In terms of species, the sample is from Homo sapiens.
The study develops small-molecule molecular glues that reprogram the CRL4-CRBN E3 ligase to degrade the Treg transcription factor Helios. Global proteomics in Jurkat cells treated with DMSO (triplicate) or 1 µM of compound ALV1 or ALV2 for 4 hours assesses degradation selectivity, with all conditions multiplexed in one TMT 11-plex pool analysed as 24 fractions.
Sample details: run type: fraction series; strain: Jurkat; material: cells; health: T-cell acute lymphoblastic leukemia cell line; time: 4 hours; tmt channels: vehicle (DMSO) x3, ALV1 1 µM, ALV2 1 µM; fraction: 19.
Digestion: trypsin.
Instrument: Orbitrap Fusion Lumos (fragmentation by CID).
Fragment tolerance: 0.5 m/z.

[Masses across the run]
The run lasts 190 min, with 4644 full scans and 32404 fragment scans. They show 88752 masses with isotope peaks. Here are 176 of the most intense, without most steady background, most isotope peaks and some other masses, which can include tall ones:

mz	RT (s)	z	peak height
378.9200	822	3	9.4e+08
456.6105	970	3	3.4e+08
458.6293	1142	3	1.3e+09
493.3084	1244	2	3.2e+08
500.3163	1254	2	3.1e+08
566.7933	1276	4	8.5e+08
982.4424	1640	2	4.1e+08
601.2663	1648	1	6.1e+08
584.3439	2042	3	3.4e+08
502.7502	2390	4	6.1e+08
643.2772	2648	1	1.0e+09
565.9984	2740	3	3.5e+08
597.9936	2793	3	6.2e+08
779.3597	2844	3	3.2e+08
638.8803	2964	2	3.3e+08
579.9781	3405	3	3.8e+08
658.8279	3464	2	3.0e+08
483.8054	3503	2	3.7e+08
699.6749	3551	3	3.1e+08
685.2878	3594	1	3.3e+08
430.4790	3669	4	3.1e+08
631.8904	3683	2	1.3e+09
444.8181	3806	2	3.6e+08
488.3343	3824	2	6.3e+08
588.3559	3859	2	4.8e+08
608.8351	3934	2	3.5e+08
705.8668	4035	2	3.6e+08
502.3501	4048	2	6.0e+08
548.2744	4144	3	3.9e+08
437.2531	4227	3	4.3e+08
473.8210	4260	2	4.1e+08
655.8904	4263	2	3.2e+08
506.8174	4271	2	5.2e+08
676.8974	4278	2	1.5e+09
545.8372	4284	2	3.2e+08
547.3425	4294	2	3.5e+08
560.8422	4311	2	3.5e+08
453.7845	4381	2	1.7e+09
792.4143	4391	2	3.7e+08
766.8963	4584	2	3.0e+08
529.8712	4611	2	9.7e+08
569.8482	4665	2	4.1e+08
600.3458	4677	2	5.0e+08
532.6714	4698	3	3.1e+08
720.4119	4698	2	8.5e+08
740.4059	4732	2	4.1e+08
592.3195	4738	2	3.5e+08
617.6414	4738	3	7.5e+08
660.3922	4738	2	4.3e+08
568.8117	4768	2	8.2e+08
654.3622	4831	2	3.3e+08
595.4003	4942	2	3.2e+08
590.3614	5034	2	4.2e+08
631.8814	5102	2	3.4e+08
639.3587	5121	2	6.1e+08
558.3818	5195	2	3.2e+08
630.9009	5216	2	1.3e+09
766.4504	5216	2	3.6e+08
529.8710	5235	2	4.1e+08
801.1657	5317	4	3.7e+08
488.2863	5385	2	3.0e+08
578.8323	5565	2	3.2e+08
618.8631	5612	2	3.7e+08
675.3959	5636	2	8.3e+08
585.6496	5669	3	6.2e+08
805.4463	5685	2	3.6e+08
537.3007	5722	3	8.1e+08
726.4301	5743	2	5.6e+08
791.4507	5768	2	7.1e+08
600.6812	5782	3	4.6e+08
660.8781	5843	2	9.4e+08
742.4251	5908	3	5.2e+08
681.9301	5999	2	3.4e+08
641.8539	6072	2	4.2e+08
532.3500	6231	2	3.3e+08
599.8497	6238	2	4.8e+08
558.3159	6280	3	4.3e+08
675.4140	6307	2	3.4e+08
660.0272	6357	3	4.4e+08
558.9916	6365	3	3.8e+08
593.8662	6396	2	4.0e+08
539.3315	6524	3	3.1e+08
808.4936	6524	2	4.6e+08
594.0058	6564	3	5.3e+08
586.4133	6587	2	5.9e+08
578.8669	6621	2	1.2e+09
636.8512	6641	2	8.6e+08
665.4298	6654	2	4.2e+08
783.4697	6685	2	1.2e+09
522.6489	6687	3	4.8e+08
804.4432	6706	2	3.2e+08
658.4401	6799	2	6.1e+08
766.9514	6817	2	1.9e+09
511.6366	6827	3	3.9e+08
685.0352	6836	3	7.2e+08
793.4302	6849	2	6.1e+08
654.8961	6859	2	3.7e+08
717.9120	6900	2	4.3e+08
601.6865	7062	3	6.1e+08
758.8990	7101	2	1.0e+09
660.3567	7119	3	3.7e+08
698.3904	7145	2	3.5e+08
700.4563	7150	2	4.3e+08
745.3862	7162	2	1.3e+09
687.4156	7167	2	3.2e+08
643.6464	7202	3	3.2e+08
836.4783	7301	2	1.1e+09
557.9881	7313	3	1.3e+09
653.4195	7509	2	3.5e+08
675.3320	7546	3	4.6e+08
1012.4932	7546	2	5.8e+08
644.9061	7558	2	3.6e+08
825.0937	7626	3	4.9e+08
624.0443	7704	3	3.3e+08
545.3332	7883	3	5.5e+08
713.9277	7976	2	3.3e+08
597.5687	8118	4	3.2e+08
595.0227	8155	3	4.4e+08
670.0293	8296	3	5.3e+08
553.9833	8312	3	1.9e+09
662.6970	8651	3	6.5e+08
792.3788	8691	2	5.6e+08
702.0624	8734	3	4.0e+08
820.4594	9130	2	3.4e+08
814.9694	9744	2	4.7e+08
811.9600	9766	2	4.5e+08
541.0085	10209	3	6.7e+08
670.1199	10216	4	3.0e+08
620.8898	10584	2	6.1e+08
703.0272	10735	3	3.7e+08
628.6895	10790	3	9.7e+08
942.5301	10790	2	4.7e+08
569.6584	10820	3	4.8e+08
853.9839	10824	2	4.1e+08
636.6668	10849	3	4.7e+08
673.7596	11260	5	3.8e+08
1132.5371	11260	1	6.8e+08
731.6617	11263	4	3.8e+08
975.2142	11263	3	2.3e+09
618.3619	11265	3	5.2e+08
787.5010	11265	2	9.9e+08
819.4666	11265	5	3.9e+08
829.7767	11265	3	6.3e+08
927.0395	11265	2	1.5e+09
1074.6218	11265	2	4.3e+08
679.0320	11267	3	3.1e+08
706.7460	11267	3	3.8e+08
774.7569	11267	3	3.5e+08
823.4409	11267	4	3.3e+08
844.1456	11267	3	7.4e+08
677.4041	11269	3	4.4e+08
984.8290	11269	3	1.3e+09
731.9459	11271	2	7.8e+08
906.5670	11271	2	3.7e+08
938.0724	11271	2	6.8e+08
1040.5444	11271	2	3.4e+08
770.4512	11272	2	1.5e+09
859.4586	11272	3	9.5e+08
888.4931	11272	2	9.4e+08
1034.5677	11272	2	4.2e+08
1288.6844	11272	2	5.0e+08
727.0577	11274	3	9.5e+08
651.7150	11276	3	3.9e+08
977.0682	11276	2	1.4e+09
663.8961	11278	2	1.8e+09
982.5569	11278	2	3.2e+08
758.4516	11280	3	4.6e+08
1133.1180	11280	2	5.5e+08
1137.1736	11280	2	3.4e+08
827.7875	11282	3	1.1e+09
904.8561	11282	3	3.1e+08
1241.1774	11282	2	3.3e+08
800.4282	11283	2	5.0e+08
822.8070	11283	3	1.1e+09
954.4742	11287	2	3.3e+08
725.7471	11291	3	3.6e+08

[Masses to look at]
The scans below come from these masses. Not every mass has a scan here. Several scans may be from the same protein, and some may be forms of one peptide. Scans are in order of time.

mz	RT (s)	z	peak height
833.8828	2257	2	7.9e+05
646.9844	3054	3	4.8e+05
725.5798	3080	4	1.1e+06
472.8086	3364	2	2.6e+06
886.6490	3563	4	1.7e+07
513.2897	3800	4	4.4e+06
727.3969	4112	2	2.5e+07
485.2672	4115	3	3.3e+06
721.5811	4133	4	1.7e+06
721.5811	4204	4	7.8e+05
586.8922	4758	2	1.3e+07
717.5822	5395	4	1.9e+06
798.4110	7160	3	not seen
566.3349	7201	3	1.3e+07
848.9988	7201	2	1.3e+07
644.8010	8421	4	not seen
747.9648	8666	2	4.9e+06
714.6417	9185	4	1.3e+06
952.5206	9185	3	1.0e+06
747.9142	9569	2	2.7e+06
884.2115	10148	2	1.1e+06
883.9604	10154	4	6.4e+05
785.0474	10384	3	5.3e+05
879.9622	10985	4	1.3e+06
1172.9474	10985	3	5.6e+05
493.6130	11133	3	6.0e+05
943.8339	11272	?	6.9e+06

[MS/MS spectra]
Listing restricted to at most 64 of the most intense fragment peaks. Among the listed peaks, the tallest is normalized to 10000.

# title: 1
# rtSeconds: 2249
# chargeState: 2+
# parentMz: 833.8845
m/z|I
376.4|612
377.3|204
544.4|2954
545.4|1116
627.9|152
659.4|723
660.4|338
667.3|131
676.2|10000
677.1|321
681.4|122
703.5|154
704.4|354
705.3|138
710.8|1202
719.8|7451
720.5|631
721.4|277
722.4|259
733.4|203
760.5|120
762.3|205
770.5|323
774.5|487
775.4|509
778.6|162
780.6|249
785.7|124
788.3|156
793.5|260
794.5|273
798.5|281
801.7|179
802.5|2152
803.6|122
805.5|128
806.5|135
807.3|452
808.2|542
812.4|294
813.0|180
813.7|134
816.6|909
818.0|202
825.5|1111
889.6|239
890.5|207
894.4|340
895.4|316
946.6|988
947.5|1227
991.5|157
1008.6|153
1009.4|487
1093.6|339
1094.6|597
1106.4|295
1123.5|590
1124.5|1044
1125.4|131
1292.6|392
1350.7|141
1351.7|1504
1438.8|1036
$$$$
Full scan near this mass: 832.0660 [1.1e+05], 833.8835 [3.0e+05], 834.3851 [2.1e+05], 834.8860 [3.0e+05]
Peptide call: TQSPC[Carbamidomethyl]FGDDDPAK[TMT6plex], almost certain, 99%
Annotation:
376.4 y1
377.3 y1 13C
544.4 y3
545.4 y3 13C
659.4 y4
660.4 y4 13C
676.2 y10++
704.4 b6-NH3
705.3 b6-NH3 13C
719.8 y11++
721.4 b6
774.5 y5
889.6 y6
946.6 y7
1093.6 y8
1106.4 b10-NH3
1123.5 b10

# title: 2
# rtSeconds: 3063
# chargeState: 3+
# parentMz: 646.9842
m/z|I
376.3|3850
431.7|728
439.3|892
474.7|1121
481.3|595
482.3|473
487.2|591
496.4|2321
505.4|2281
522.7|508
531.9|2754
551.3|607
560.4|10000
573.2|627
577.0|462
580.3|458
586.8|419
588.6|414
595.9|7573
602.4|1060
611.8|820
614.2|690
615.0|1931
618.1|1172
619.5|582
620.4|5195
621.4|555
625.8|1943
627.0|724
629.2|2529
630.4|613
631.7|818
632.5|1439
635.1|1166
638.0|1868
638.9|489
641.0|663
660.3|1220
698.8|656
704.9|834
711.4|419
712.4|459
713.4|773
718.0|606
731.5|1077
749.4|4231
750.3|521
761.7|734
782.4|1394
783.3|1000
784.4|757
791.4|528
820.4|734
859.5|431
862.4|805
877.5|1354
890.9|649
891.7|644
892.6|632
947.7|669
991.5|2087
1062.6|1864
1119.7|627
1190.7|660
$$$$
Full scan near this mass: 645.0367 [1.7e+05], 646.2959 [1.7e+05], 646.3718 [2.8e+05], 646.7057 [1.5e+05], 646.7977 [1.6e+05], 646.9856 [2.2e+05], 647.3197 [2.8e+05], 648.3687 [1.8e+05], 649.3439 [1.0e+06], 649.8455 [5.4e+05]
Peptide call: [TMT6plex]-M[Oxidation]LADDAEAGAEDEK[TMT6plex], almost certain, 99%
Annotation:
376.3 y1
439.3 y6++
474.7 y7++
496.4 b7++
505.4 y2
531.9 b8++
551.3 b9-H2O++
560.4 b9++
586.8 b10-H2O++
595.9 b10++
602.4 y3-H2O
620.4 y3
621.4 y3 13C
632.5 y10++
660.3 b11++
718.0 b12++
731.5 y4-H2O
749.4 y4
750.3 y4 13C
791.4 b5
820.4 y5
859.5 y6-H2O
862.4 b6
877.5 y6
991.5 b7
1062.6 b8
1119.7 b9
1190.7 b10

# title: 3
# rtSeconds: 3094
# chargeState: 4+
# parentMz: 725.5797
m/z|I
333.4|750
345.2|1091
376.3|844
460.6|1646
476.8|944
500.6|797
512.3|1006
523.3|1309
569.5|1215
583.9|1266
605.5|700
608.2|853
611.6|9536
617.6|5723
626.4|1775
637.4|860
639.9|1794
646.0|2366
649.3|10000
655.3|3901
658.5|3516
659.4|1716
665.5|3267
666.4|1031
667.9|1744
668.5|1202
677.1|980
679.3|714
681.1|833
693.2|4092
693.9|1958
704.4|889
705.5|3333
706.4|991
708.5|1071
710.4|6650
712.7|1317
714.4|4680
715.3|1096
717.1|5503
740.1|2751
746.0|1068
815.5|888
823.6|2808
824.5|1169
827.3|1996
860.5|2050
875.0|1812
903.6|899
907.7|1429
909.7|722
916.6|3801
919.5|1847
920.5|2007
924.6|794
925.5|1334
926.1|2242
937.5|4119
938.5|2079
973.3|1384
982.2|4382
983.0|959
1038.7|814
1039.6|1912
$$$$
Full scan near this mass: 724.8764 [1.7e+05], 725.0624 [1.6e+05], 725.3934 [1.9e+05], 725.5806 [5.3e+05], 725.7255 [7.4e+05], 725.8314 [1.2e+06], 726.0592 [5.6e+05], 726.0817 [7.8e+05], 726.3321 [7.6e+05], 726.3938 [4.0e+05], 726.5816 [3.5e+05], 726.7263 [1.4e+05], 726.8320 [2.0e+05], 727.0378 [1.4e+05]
Peptide call: [TMT6plex]-VQHC[Carbamidomethyl]HYC[Carbamidomethyl]GGSGM[Oxidation]ETINTGPFVM[Oxidation]R, almost certain, 99%
Annotation:
333.4 y5++
608.2 b7++
617.6 b14+++
655.3 b15+++
665.5 y5
666.4 y5 13C
693.2 b16+++
704.4 y6-H2O
708.5 b10++
714.4 y12++
823.6 y7
824.5 y7 13C
875.0 b13++
916.6 b14-H2O++
919.5 y8-H2O
920.5 y8-NH3
925.5 b14++
937.5 y8
938.5 y8 13C
982.2 b15++

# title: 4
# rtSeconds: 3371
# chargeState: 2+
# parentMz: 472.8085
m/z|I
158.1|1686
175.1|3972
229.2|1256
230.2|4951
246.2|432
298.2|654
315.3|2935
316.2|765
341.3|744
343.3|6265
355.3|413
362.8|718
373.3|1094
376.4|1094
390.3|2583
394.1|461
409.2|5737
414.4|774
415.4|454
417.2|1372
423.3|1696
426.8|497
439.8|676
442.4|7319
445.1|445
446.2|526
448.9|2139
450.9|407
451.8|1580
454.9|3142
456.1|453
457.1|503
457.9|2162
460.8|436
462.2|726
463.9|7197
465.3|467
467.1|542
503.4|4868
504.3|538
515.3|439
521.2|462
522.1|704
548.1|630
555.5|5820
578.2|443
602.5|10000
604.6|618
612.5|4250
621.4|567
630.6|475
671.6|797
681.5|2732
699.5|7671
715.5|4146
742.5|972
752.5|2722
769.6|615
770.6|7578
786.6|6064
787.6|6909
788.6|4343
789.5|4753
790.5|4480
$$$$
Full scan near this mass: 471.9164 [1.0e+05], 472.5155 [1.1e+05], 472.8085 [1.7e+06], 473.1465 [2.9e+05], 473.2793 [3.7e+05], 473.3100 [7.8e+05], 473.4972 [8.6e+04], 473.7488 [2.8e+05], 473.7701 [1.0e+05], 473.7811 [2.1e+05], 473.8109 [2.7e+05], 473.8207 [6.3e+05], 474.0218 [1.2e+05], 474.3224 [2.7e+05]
Peptide call: [TMT6plex]-LVLGSAR, almost certain, 99%
Annotation:
158.1 y1-NH3
175.1 y1
229.2 y2-NH3
246.2 y2
315.3 a1 or y3-H2O
343.3 b1
373.3 y4-NH3
390.3 y4
414.4 a2
442.4 b2
463.9 prec-H2O++
503.4 y5
504.3 y5 13C
555.5 b3
602.5 y6
612.5 b4
671.6 a5
681.5 b5-H2O
699.5 b5
742.5 a6
752.5 b6-H2O
770.6 b6

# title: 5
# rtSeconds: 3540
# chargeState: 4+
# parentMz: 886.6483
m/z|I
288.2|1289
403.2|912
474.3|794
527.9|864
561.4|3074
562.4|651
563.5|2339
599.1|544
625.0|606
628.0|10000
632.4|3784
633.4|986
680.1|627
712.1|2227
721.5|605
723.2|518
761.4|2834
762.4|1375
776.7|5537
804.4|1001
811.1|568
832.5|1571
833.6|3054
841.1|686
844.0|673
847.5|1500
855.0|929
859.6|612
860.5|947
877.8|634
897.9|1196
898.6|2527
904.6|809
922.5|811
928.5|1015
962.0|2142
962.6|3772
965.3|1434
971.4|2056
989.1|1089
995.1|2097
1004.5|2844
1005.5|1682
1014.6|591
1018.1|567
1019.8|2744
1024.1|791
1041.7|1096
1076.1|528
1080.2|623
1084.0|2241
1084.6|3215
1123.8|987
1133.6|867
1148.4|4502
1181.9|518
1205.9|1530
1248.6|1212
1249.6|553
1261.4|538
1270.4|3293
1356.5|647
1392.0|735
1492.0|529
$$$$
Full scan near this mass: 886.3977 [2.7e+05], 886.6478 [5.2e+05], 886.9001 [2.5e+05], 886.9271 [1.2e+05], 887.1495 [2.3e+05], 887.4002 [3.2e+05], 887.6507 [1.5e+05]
Peptide call: no peptide assigned

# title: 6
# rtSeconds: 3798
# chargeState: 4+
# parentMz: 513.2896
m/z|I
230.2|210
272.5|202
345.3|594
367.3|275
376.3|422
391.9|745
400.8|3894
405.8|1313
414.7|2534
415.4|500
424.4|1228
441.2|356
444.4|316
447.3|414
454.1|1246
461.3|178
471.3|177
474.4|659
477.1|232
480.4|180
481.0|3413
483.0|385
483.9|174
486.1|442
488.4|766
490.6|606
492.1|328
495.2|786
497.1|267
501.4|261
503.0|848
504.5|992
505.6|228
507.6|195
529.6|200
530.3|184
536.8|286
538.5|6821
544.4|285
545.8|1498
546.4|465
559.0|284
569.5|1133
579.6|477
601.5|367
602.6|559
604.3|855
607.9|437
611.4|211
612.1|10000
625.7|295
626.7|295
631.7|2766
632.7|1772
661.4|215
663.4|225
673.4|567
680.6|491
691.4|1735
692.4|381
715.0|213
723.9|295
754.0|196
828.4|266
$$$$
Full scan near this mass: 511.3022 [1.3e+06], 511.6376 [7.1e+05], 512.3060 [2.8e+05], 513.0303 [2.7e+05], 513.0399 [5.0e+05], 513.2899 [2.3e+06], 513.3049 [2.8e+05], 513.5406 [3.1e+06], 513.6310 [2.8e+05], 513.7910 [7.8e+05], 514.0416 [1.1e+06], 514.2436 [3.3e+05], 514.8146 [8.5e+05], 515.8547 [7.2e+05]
Peptide call: [TMT6plex]-DVC[Carbamidomethyl]SHFDLNK[TMT6plex]K[TMT6plex], almost certain, 99%
Annotation:
345.3 b1
376.3 y1
405.8 b5-H2O++
414.7 b5++
424.4 y3++
444.4 b2
454.1 y7+++
481.0 y4++
538.5 y5++
545.8 b7++
569.5 y10+++
604.3 b3
612.1 y6++
673.4 b4-H2O
680.6 y7++
691.4 b4
692.4 b4 13C
828.4 b5

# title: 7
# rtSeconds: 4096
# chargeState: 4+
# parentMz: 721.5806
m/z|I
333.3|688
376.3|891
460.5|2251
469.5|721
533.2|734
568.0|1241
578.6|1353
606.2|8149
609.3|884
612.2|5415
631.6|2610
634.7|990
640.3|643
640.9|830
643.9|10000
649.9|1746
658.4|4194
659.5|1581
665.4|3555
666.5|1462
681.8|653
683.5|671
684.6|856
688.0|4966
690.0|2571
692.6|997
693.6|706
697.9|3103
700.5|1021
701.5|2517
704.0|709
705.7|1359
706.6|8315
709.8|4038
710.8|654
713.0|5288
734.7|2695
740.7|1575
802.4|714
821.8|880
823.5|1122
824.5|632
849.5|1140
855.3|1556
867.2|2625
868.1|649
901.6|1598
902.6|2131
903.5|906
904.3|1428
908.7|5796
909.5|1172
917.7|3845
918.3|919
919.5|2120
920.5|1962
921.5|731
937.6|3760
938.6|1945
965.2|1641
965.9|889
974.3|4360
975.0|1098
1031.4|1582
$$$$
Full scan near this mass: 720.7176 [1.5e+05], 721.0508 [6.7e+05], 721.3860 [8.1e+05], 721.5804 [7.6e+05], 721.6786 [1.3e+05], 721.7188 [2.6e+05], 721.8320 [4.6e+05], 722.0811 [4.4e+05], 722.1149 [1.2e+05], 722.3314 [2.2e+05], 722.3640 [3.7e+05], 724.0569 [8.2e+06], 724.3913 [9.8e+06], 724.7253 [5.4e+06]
Compared with scan 3, the neutral mass is about 16.00 Da lighter. Recurring here: that scan's y5, y5++, y7 and y8. Shifted by that mass, divided by the ion's charge: that scan's b13++ to 867.2, b14++ to 917.7, b14+++ to 612.2, b15++ to 974.3, b16+++ to 688.0.
Peptide call: [TMT6plex]-VQHC[Carbamidomethyl]HYC[Carbamidomethyl]GGSGMETINTGPFVM[Oxidation]R, almost certain, 99%
Annotation:
333.3 y5++
469.5 y8++
612.2 b14+++
640.9 y11++
665.4 y5
666.5 y5 13C
688.0 b16+++
706.6 y12++
802.4 b12++
823.5 y7
824.5 y7 13C
867.2 b13++
917.7 b14++
919.5 y8-H2O
937.6 y8
938.6 y8 13C
974.3 b15++
1031.4 b16++

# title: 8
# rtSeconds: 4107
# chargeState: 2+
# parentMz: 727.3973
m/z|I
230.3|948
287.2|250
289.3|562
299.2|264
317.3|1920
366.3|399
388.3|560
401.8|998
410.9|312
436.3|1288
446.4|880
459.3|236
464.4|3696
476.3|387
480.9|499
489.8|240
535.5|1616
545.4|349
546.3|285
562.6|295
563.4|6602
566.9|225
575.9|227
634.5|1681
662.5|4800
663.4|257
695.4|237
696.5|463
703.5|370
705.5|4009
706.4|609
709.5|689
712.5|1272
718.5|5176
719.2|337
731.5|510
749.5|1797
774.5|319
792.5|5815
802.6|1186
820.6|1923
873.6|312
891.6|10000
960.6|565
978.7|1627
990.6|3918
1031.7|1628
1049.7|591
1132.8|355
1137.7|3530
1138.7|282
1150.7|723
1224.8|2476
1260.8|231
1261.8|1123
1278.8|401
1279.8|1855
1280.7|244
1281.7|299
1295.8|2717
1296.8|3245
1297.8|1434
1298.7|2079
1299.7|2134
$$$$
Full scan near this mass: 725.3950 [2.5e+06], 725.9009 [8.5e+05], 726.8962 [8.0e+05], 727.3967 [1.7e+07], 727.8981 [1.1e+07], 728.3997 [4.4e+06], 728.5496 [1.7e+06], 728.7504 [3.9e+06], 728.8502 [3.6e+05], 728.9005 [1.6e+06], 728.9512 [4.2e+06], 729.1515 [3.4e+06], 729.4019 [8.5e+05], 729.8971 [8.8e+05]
Peptide call: [TMT6plex]-SFVVSAASATER, almost certain, 99%
Annotation:
287.2 y2-NH3
289.3 a1
317.3 b1
388.3 y3-NH3
436.3 a2
446.4 b2-H2O
459.3 y4-NH3
464.4 b2
476.3 y4
535.5 a3
563.4 y5 or b3
634.5 y6
662.5 b4
663.4 b4 13C
705.5 y7
706.4 y7 13C
718.5 prec-H2O++
731.5 b5-H2O
749.5 b5
774.5 y8-H2O
792.5 y8
802.6 b6-H2O
820.6 b6
891.6 y9
960.6 b8-H2O
978.7 b8
990.6 y10
1031.7 b9-H2O
1049.7 b9
1132.8 b10-H2O
1137.7 y11
1138.7 y11 13C
1150.7 b10
1261.8 b11-H2O
1279.8 b11
1280.7 b11 13C

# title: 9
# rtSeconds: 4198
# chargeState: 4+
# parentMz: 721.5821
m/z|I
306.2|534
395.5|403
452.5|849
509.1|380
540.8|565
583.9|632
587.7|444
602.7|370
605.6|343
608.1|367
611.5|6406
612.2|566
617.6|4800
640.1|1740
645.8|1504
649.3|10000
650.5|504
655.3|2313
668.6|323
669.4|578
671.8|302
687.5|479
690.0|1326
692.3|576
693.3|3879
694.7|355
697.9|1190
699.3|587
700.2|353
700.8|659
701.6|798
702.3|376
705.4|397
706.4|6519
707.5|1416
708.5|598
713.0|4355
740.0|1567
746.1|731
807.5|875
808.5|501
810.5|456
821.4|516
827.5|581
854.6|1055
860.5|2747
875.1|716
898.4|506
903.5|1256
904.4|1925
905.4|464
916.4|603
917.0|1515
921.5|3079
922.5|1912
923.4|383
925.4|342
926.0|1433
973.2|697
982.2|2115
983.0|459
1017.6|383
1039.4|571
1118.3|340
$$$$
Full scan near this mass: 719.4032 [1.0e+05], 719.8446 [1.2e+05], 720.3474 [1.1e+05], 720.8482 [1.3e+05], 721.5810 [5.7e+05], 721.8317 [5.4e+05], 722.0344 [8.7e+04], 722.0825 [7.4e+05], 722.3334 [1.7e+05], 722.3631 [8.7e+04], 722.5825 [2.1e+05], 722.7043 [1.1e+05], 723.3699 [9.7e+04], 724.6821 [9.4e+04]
Compared with scan 3, this peptide measures about 15.99 Da lighter. Recurring here: that scan's b13++, b14++, b14+++, b15++, b15+++ and b16+++. Shifted by that mass: scan 3's y5 to 649.3, y7 to 807.5, y8 to 921.5.
Peptide call: [TMT6plex]-VQHC[Carbamidomethyl]HYC[Carbamidomethyl]GGSGM[Oxidation]ETINTGPFVMR, almost certain, 99%
Annotation:
306.2 y2
617.6 b14+++
649.3 y5
650.5 y5 13C
655.3 b15+++
693.3 b16+++
706.4 y6
707.5 y6 13C
807.5 y7
808.5 y7 13C
810.5 b12++
860.5 b21+++
875.1 b13++
903.5 y8-H2O
904.4 y8-NH3
905.4 y8-NH3 13C
921.5 y8
922.5 y8 13C
925.4 b14++
982.2 b15++
1017.6 y9-NH3
1118.3 b18++

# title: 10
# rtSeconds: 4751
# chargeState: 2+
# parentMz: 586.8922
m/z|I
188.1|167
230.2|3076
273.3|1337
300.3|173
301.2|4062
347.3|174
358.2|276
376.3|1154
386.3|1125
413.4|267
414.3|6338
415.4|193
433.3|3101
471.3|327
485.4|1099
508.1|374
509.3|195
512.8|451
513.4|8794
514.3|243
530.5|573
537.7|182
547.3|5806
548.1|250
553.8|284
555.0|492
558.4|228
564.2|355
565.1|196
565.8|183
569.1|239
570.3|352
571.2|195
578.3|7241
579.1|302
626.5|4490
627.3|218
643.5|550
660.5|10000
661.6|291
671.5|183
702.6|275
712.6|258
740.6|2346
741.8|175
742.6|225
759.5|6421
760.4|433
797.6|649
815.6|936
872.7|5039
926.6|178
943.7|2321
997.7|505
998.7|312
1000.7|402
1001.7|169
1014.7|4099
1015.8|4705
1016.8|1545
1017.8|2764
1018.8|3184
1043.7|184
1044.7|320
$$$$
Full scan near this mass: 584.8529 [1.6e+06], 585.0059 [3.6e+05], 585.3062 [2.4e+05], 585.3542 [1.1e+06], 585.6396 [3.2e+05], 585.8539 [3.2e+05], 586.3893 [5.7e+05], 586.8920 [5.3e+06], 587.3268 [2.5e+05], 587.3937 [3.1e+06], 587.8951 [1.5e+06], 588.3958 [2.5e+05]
Peptide call: [TMT6plex]-ALVLNGK[TMT6plex], almost certain, 99%
Annotation:
273.3 a1
301.2 b1
376.3 y1
386.3 a2
414.3 b2
433.3 y2
485.4 a3
513.4 b3
514.3 b3 13C
547.3 y3
578.3 prec-H2O++
626.5 b4
643.5 y4-NH3
660.5 y4
661.6 y4 13C
712.6 a5
740.6 b5
759.5 y5
760.4 y5 13C
797.6 b6
872.7 y6

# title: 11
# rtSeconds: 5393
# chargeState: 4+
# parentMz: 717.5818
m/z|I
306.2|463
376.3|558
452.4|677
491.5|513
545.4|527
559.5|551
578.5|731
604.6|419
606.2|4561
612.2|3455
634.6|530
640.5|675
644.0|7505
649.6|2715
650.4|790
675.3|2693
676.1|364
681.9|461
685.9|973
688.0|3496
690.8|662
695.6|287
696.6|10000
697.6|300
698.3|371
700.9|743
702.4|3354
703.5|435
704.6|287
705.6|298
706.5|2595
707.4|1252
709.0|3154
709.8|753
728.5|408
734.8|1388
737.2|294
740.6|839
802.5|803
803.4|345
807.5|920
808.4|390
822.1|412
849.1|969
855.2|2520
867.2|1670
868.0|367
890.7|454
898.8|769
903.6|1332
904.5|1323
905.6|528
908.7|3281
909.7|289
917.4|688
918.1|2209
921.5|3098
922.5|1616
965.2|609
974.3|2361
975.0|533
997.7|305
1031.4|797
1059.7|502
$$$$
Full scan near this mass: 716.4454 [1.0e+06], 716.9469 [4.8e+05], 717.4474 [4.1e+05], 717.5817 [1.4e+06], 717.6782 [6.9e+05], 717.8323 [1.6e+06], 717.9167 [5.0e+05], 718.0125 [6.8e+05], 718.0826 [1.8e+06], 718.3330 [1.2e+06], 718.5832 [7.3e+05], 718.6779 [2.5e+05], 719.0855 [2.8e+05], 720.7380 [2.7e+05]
Compared with scan 7, the neutral mass is about 16.00 Da lighter. The peaks in common include scan 7's b12++, b13++, b14+++, b15++ and b16+++. Moved by the same mass: that scan's y5 to 649.6, y7 to 807.5, y8 to 921.5.
Peptide call: [TMT6plex]-VQHC[Carbamidomethyl]HYC[Carbamidomethyl]GGSGMETINTGPFVMR, almost certain, 99%
Annotation:
306.2 y2
612.2 b14+++
649.6 y5
650.4 y5 13C
688.0 b16+++
706.5 y6
707.4 y6 13C
740.6 b18+++
802.5 b12++
807.5 y7
808.4 y7 13C
855.2 b21+++
867.2 b13++
903.6 y8-H2O
908.7 b14-H2O++
921.5 y8
922.5 y8 13C
974.3 b15++

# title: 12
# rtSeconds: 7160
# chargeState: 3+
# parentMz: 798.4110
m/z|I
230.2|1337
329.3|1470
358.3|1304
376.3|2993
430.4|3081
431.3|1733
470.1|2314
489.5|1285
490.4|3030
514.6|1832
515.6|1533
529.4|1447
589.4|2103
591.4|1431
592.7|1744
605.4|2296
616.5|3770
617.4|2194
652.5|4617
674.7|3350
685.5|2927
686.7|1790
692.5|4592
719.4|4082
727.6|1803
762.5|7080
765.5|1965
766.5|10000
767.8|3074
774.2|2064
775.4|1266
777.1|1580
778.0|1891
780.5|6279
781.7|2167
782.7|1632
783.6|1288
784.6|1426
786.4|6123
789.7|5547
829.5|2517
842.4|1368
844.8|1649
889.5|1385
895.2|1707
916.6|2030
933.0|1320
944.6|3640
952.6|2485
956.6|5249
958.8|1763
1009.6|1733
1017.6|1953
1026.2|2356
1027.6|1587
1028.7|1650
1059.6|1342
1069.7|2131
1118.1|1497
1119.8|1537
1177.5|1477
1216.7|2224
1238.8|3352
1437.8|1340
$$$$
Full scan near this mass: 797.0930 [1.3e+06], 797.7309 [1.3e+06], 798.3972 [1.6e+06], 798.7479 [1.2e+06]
Peptide call: [TMT6plex]-ISVSPAGDLFC[Carbamidomethyl]TSHSDNK[TMT6plex], almost certain, 99%
Annotation:
358.3 y1-H2O
376.3 y1
430.4 b2
490.4 y2
529.4 b3
589.4 y8++
605.4 y3
616.5 b4
685.5 a5
692.5 y4
719.4 y10++
766.5 b6-H2O
777.1 y11++
784.6 b6
829.5 y5
889.5 y14++
895.2 b15++
916.6 y6
933.0 y15++
952.6 b16++
956.6 b8
1009.6 b17++
1017.6 y7
1026.2 y17++
1069.7 b9
1177.5 y8
1216.7 b10
1437.8 y10

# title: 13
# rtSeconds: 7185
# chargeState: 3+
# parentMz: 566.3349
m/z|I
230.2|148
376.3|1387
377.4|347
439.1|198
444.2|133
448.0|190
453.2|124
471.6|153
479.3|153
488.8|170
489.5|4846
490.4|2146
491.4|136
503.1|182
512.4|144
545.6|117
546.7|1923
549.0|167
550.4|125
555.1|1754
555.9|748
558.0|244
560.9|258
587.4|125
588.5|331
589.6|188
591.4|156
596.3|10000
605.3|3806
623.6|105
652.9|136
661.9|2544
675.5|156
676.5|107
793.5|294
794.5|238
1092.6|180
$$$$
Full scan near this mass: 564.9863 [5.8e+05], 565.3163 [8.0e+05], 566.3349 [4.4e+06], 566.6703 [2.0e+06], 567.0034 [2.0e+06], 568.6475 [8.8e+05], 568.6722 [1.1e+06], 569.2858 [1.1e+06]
Peptide call: [TMT6plex]-YSEAITQSVLK[TMT6plex], almost certain, 99%
Annotation:
376.3 y1
377.4 y1 13C
489.5 y2
490.4 y2 13C
546.7 b8-H2O++ or b8-NH3++
555.1 b8++
588.5 y3
596.3 b9-H2O++
605.3 b9++
793.5 b5

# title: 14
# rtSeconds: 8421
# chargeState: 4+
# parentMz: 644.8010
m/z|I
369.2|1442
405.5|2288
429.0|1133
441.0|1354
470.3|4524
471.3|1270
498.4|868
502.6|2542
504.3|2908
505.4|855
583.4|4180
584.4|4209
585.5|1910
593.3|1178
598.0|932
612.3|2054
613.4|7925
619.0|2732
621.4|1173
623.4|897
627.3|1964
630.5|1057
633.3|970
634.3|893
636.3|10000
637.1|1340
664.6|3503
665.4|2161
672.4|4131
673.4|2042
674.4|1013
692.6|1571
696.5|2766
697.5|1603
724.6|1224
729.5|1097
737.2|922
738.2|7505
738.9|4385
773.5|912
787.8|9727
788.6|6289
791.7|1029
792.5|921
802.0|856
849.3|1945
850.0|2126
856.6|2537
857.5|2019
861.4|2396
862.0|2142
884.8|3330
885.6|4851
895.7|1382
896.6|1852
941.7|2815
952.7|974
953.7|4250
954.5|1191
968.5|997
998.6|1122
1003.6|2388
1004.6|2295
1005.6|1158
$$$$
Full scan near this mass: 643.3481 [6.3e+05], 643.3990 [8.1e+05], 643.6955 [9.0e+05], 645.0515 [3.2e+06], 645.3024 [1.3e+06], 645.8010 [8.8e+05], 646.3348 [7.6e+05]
Peptide call: [TMT6plex]-C[Carbamidomethyl]NPAHADGDC[Carbamidomethyl]FVFC[Carbamidomethyl]ILTHGR, almost certain, 99%
Annotation:
369.2 y3
405.5 b5++
429.0 y7++
441.0 b6++
470.3 y4
471.3 y4 13C
498.4 b7++
504.3 b2
505.4 b2 13C
583.4 y5
664.6 b10++
672.4 b4
673.4 b4 13C
696.5 y6
697.5 y6 13C
738.2 b11++
787.8 b12++
791.7 y13++
856.6 y7
884.8 y15++
1003.6 y8

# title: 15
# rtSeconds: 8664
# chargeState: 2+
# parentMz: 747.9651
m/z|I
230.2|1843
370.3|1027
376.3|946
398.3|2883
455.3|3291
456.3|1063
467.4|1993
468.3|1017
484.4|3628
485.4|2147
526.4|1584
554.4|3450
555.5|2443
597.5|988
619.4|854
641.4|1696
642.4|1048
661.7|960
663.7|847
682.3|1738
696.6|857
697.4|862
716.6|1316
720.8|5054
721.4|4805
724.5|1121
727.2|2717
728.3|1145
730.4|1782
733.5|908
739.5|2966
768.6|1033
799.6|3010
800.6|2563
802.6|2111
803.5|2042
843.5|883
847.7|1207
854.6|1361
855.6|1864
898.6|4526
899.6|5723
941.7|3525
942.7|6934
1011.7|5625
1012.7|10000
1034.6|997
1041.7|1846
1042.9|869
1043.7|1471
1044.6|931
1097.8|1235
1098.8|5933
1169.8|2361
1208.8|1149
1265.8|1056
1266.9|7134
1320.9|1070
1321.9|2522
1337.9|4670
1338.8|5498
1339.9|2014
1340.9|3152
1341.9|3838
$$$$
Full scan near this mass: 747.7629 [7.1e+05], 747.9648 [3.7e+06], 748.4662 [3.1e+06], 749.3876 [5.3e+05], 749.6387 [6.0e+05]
Peptide call: [TMT6plex]-PAGVSSAVIPVLR, almost certain, 99%
Annotation:
370.3 a2 or y3-NH3
398.3 b2
455.3 b3
456.3 b3 13C
467.4 y4-NH3
484.4 y4
526.4 a4
554.4 b4
597.5 y5
641.4 b5
696.6 y6
799.6 b7
854.6 y8
898.6 b8
941.7 y9
1011.7 b9
1097.8 y11
1320.9 b12

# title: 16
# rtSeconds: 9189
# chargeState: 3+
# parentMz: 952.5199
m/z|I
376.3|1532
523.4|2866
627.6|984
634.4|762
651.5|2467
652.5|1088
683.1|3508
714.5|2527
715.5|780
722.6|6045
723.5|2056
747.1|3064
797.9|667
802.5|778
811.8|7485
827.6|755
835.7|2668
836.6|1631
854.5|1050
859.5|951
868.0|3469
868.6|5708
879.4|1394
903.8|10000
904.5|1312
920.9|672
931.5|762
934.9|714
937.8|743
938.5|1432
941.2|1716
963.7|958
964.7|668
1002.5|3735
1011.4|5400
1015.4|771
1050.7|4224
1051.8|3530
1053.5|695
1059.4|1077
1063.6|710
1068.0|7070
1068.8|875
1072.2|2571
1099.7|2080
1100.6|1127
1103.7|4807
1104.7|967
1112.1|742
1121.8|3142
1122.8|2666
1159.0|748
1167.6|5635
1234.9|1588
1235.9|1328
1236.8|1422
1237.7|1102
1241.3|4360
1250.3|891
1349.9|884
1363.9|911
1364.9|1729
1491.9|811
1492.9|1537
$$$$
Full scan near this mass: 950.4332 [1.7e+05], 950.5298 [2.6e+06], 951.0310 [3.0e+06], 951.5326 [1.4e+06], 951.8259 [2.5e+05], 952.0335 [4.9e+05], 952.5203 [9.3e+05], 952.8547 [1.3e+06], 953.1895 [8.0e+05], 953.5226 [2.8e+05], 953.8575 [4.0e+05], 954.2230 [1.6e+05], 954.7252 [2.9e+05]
Peptide call: [TMT6plex]-QLQDLSGQHQQELASQLAQFK[TMT6plex], almost certain, 99%
Annotation:
376.3 y1
523.4 y2
634.4 y3-NH3
651.5 y3
652.5 y3 13C
683.1 b10++
714.5 b4
715.5 b4 13C
722.6 y4
723.5 y4 13C
811.8 b12++
827.6 b5
835.7 y5
836.6 y5 13C
868.0 b13++
879.4 y13++
903.8 b14++
963.7 y6
964.7 y6 13C
1011.4 b16++
1015.4 y16++
1050.7 y7
1051.8 y7 13C
1068.0 b17++
1099.7 b8
1100.6 b8 13C
1121.8 y8
1122.8 y8 13C
1167.6 b19++
1234.9 y9
1235.9 y9 13C
1236.8 b9
1237.7 b9 13C
1363.9 y10
1364.9 b10
1491.9 y11
1492.9 b11

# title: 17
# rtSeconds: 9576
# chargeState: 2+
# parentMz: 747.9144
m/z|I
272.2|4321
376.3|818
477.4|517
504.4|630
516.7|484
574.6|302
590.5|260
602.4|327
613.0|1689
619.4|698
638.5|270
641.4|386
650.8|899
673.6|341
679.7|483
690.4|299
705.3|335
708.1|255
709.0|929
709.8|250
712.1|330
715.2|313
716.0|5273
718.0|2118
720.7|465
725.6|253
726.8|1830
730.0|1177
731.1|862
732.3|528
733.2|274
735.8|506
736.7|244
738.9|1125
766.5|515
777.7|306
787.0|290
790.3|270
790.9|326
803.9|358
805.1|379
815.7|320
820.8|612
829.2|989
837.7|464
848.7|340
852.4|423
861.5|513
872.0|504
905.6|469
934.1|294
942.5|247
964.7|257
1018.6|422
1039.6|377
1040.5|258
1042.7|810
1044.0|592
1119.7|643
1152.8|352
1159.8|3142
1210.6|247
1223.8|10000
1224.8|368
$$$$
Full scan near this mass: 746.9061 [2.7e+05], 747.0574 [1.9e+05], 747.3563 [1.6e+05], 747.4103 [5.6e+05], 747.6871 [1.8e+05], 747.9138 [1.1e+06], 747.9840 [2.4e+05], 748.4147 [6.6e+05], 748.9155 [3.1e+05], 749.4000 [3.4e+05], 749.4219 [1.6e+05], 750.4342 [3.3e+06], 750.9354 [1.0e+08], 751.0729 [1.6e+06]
Peptide call: [TMT6plex]-SIFTGLM[Oxidation]IDPR, less likely, 35%
Annotation:
272.2 y2
738.9 prec-H2O++
848.7 b6
1223.8 b9
1224.8 b9 13C

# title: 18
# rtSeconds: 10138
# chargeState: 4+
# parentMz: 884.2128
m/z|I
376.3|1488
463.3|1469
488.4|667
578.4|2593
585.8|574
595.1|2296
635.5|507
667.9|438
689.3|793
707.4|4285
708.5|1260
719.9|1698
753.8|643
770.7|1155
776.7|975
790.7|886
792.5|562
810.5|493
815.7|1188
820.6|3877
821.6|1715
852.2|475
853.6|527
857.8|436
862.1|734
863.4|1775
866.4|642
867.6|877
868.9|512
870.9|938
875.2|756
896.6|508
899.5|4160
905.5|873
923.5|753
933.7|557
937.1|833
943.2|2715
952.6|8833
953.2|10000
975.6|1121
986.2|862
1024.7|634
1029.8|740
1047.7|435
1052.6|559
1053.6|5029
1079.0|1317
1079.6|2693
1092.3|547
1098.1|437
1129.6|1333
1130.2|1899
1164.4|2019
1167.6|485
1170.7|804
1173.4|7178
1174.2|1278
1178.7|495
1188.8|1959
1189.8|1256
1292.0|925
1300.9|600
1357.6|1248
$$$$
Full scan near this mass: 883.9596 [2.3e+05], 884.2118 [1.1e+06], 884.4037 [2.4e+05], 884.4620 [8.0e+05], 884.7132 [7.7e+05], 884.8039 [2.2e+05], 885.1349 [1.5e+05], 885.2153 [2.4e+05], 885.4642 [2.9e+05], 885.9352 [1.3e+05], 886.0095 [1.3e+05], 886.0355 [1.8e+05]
Peptide call: [TMT6plex]-NSPM[Oxidation]AQTPPC[Carbamidomethyl]HLPNIPGVTSPGTLIEDSK[TMT6plex] with an M+1 precursor, highly likely, 90%; alternatively [TMT6plex]-N[Deamidated]SPM[Oxidation]AQTPPC[Carbamidomethyl]HLPNIPGVTSPGTLIEDSK[TMT6plex], less likely, 5%
Annotation under the best match:
376.3 y1
463.3 y2
578.4 y3
595.1 y9++
707.4 y4
708.5 y4 13C
790.7 b12++
815.7 y14++
820.6 y5
821.6 y5 13C
933.7 y6
952.6 b15++
975.6 b7
1029.8 b17++
1079.0 b18++
1129.6 b19++
1170.7 y9-H2O
1173.4 b20++
1188.8 y9
1189.8 y9 13C
1300.9 b23++
1357.6 b24++

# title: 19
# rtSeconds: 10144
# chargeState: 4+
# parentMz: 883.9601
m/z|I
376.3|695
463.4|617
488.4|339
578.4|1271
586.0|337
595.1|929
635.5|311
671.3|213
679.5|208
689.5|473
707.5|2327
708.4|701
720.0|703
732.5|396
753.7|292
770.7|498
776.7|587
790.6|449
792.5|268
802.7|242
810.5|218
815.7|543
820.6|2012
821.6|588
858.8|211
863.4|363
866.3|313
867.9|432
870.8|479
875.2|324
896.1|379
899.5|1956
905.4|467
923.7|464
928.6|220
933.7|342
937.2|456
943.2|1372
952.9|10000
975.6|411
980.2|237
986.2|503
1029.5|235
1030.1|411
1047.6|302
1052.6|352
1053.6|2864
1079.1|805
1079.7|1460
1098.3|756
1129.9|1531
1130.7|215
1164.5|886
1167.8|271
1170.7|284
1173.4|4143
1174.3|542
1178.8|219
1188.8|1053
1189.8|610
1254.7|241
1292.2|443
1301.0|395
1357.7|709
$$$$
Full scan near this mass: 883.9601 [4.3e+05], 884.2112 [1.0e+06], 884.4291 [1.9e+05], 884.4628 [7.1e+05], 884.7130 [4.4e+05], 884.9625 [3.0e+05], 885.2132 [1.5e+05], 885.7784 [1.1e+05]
Peptide call: [TMT6plex]-NSPM[Oxidation]AQTPPC[Carbamidomethyl]HLPNIPGVTSPGTLIEDSK[TMT6plex], almost certain, 99%
Annotation:
376.3 y1
463.4 y2
578.4 y3
595.1 y9++
707.5 y4
708.4 y4 13C
820.6 y5
821.6 y5 13C
896.1 b14++
933.7 y6
952.9 b15++
975.6 b7
1079.1 b18++
1129.9 b19++
1164.5 b20-H2O++ or b20-NH3++
1170.7 y9-H2O
1173.4 b20++
1188.8 y9
1189.8 y9 13C

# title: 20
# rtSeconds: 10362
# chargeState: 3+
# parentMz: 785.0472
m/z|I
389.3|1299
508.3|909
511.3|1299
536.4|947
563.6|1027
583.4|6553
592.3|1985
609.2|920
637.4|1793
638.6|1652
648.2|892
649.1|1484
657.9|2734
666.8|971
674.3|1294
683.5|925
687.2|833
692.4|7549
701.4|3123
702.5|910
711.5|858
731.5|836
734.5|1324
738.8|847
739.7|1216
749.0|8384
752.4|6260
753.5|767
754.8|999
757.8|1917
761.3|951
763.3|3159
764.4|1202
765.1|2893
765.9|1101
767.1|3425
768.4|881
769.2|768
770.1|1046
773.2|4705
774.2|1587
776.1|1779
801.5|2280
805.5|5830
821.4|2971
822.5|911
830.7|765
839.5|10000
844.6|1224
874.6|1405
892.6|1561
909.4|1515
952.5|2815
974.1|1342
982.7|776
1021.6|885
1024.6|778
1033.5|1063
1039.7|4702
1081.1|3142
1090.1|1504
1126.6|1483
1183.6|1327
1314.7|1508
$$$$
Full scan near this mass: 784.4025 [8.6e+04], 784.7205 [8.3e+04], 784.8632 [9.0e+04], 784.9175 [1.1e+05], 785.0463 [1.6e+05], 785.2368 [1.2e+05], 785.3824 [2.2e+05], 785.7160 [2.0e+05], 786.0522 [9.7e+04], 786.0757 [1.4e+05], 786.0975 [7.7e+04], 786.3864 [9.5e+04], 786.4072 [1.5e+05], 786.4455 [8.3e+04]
Peptide call: [TMT6plex]-YDPSISFSGMSLSDTM[Oxidation]TLR, almost certain, 99%
Annotation:
389.3 y3
508.3 b2
536.4 y4
583.4 b9-H2O++
592.3 b9++
637.4 y5
649.1 b10-H2O++ or y12-H2O++
657.9 y12++ or b10++
692.4 b4 or b11-H2O++
701.4 b11++
731.5 y13++
734.5 y6-H2O
749.0 b12-H2O++
752.4 y6
753.5 y6 13C
801.5 b13++
805.5 b5
821.4 y7-H2O
839.5 y7
874.6 b6-H2O
892.6 b6
909.4 b15++
952.5 y8
974.1 b16-H2O++
1021.6 b7-H2O or y9-H2O
1024.6 b17-H2O++
1033.5 b17++
1039.7 b7 or y9
1081.1 b18-H2O++
1090.1 b18++
1126.6 b8
1183.6 b9
1314.7 y12 or b10

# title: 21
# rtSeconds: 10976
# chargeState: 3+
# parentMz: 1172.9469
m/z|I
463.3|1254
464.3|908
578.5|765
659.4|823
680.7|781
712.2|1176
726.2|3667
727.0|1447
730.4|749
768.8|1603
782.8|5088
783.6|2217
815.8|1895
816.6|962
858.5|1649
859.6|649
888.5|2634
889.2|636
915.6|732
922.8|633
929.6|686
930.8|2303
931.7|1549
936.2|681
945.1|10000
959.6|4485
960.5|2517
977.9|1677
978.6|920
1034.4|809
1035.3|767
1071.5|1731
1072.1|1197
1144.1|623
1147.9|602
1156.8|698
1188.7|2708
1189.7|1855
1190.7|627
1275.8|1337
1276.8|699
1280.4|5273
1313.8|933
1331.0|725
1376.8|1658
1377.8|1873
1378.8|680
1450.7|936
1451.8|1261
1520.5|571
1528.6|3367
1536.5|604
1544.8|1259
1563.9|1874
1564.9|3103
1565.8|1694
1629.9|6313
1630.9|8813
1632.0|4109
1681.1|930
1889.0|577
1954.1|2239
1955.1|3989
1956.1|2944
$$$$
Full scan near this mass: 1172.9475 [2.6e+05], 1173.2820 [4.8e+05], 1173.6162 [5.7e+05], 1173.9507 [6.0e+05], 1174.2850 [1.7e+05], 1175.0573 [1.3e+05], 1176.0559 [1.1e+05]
Against scan 19, the neutral mass is about 15.99 Da lighter. Recurring here: scan 19's y2, y3 and y9. Moved by the same mass, divided by the ion's charge: that scan's b7 to 959.6, b18++ to 1071.5.
Peptide call: [TMT6plex]-NSPMAQTPPC[Carbamidomethyl]HLPNIPGVTSPGTLIEDSK[TMT6plex], almost certain, 99%
Annotation:
463.3 y2
578.5 y3
659.4 b4
726.2 b11++
730.4 b5
782.8 b12++ or y20-H2O+++
815.8 y14++
858.5 b6
859.6 b6 13C
915.6 y6-H2O
959.6 b7
960.5 b7 13C
977.9 y17++
1034.4 y18++
1071.5 b18++
1188.7 y9
1189.7 y9 13C
1275.8 y10
1276.8 y10 13C
1313.8 b10
1376.8 y11
1450.7 b11
1563.9 b12
1629.9 y14
1954.1 y17

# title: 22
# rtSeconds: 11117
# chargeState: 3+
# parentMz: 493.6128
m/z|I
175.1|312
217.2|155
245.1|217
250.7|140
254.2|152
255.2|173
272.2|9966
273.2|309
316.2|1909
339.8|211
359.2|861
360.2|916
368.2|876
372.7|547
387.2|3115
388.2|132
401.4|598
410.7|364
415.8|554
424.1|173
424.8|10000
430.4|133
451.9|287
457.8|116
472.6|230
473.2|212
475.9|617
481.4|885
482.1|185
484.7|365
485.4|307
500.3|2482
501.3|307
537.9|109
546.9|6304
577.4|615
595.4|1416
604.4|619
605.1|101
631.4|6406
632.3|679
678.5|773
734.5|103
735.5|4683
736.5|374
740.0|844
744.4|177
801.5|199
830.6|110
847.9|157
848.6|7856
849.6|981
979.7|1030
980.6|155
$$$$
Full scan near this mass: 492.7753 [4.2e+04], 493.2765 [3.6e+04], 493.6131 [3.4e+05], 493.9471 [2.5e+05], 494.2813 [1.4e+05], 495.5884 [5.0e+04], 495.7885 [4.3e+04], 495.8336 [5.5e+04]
Peptide call: [TMT6plex]-SIFTGLMIDPR, almost certain, 99%
Annotation:
175.1 y1
272.2 y2
316.2 y5++
339.8 b4++
359.2 b5-H2O++
368.2 b5++
372.7 y6++
387.2 y3
388.2 y3 13C
401.4 y7++
415.8 b6-H2O++
424.8 b6++
451.9 y8++
481.4 b7-H2O++
500.3 y4
501.3 y4 13C
546.9 b8++
577.4 b3
595.4 b9-H2O++
604.4 b9++
631.4 y5
632.3 y5 13C
678.5 b4
735.5 b5
736.5 b5 13C
801.5 y7
848.6 b6
849.6 b6 13C
979.7 b7
980.6 b7 13C

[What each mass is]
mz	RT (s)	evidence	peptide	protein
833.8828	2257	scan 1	TQSPC[Carbamidomethyl]FGDDDPAK[TMT6plex]	SCRN1
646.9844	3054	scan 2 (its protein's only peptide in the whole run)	[TMT6plex]-M[Oxidation]LADDAEAGAEDEK[TMT6plex]	ZC3H4 (rests on one peptide)
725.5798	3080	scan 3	[TMT6plex]-VQHC[Carbamidomethyl]HYC[Carbamidomethyl]GGSGM[Oxidation]ETINTGPFVM[Oxidation]R	DNAJA3
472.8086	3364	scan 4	[TMT6plex]-LVLGSAR	PWP1
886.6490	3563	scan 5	unassigned	-
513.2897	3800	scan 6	[TMT6plex]-DVC[Carbamidomethyl]SHFDLNK[TMT6plex]K[TMT6plex]	URB1
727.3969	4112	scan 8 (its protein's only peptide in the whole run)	[TMT6plex]-SFVVSAASATER	PLEKHF1 (rests on one peptide)
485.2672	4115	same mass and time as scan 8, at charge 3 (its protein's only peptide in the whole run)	[TMT6plex]-SFVVSAASATER	PLEKHF1 (rests on one peptide)
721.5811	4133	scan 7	[TMT6plex]-VQHC[Carbamidomethyl]HYC[Carbamidomethyl]GGSGMETINTGPFVM[Oxidation]R	DNAJA3
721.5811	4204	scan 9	[TMT6plex]-VQHC[Carbamidomethyl]HYC[Carbamidomethyl]GGSGM[Oxidation]ETINTGPFVMR	DNAJA3
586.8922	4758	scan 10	[TMT6plex]-ALVLNGK[TMT6plex]	WDR75
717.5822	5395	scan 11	[TMT6plex]-VQHC[Carbamidomethyl]HYC[Carbamidomethyl]GGSGMETINTGPFVMR	DNAJA3
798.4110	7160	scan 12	[TMT6plex]-ISVSPAGDLFC[Carbamidomethyl]TSHSDNK[TMT6plex]	WDR75
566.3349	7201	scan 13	[TMT6plex]-YSEAITQSVLK[TMT6plex]	URB1
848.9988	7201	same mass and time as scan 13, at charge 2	[TMT6plex]-YSEAITQSVLK[TMT6plex]	URB1
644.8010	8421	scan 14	[TMT6plex]-C[Carbamidomethyl]NPAHADGDC[Carbamidomethyl]FVFC[Carbamidomethyl]ILTHGR	CASP10
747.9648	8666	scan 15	[TMT6plex]-PAGVSSAVIPVLR	URB1
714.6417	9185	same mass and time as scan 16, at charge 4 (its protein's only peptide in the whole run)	[TMT6plex]-QLQDLSGQHQQELASQLAQFK[TMT6plex]	CNTROB (rests on one peptide)
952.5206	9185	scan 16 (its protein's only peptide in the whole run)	[TMT6plex]-QLQDLSGQHQQELASQLAQFK[TMT6plex]	CNTROB (rests on one peptide)
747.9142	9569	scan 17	[TMT6plex]-SIFTGLM[Oxidation]IDPR (only a guess)	WDR75, if the peptide is right
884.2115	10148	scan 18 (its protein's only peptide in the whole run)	[TMT6plex]-NSPM[Oxidation]AQTPPC[Carbamidomethyl]HLPNIPGVTSPGTLIEDSK[TMT6plex] with an M+1 precursor	EIF4EBP2 (rests on one peptide)
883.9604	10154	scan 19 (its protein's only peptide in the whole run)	[TMT6plex]-NSPM[Oxidation]AQTPPC[Carbamidomethyl]HLPNIPGVTSPGTLIEDSK[TMT6plex]	EIF4EBP2 (rests on one peptide)
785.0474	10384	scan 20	[TMT6plex]-YDPSISFSGMSLSDTM[Oxidation]TLR	CRYBG1
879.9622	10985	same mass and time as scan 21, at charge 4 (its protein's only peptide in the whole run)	[TMT6plex]-NSPMAQTPPC[Carbamidomethyl]HLPNIPGVTSPGTLIEDSK[TMT6plex]	EIF4EBP2 (rests on one peptide)
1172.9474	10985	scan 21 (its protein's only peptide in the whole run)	[TMT6plex]-NSPMAQTPPC[Carbamidomethyl]HLPNIPGVTSPGTLIEDSK[TMT6plex]	EIF4EBP2 (rests on one peptide)
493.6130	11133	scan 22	[TMT6plex]-SIFTGLMIDPR	WDR75
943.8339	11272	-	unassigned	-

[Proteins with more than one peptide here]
- Scans 6, 13 and 15: 3 peptides of Nucleolar pre-ribosomal-associated protein 1 (URB1, O60287). These scans cover residues 167-177, 1075-1085 and 1287-1299 of its 2271 residues.
- Scans 10, 12 and 22: 3 peptides of WD repeat-containing protein 75 (WDR75, Q8IWA0). These scans cover residues 296-313, 335-345 and 348-354 of its 830 residues. Scan 17 may belong here too.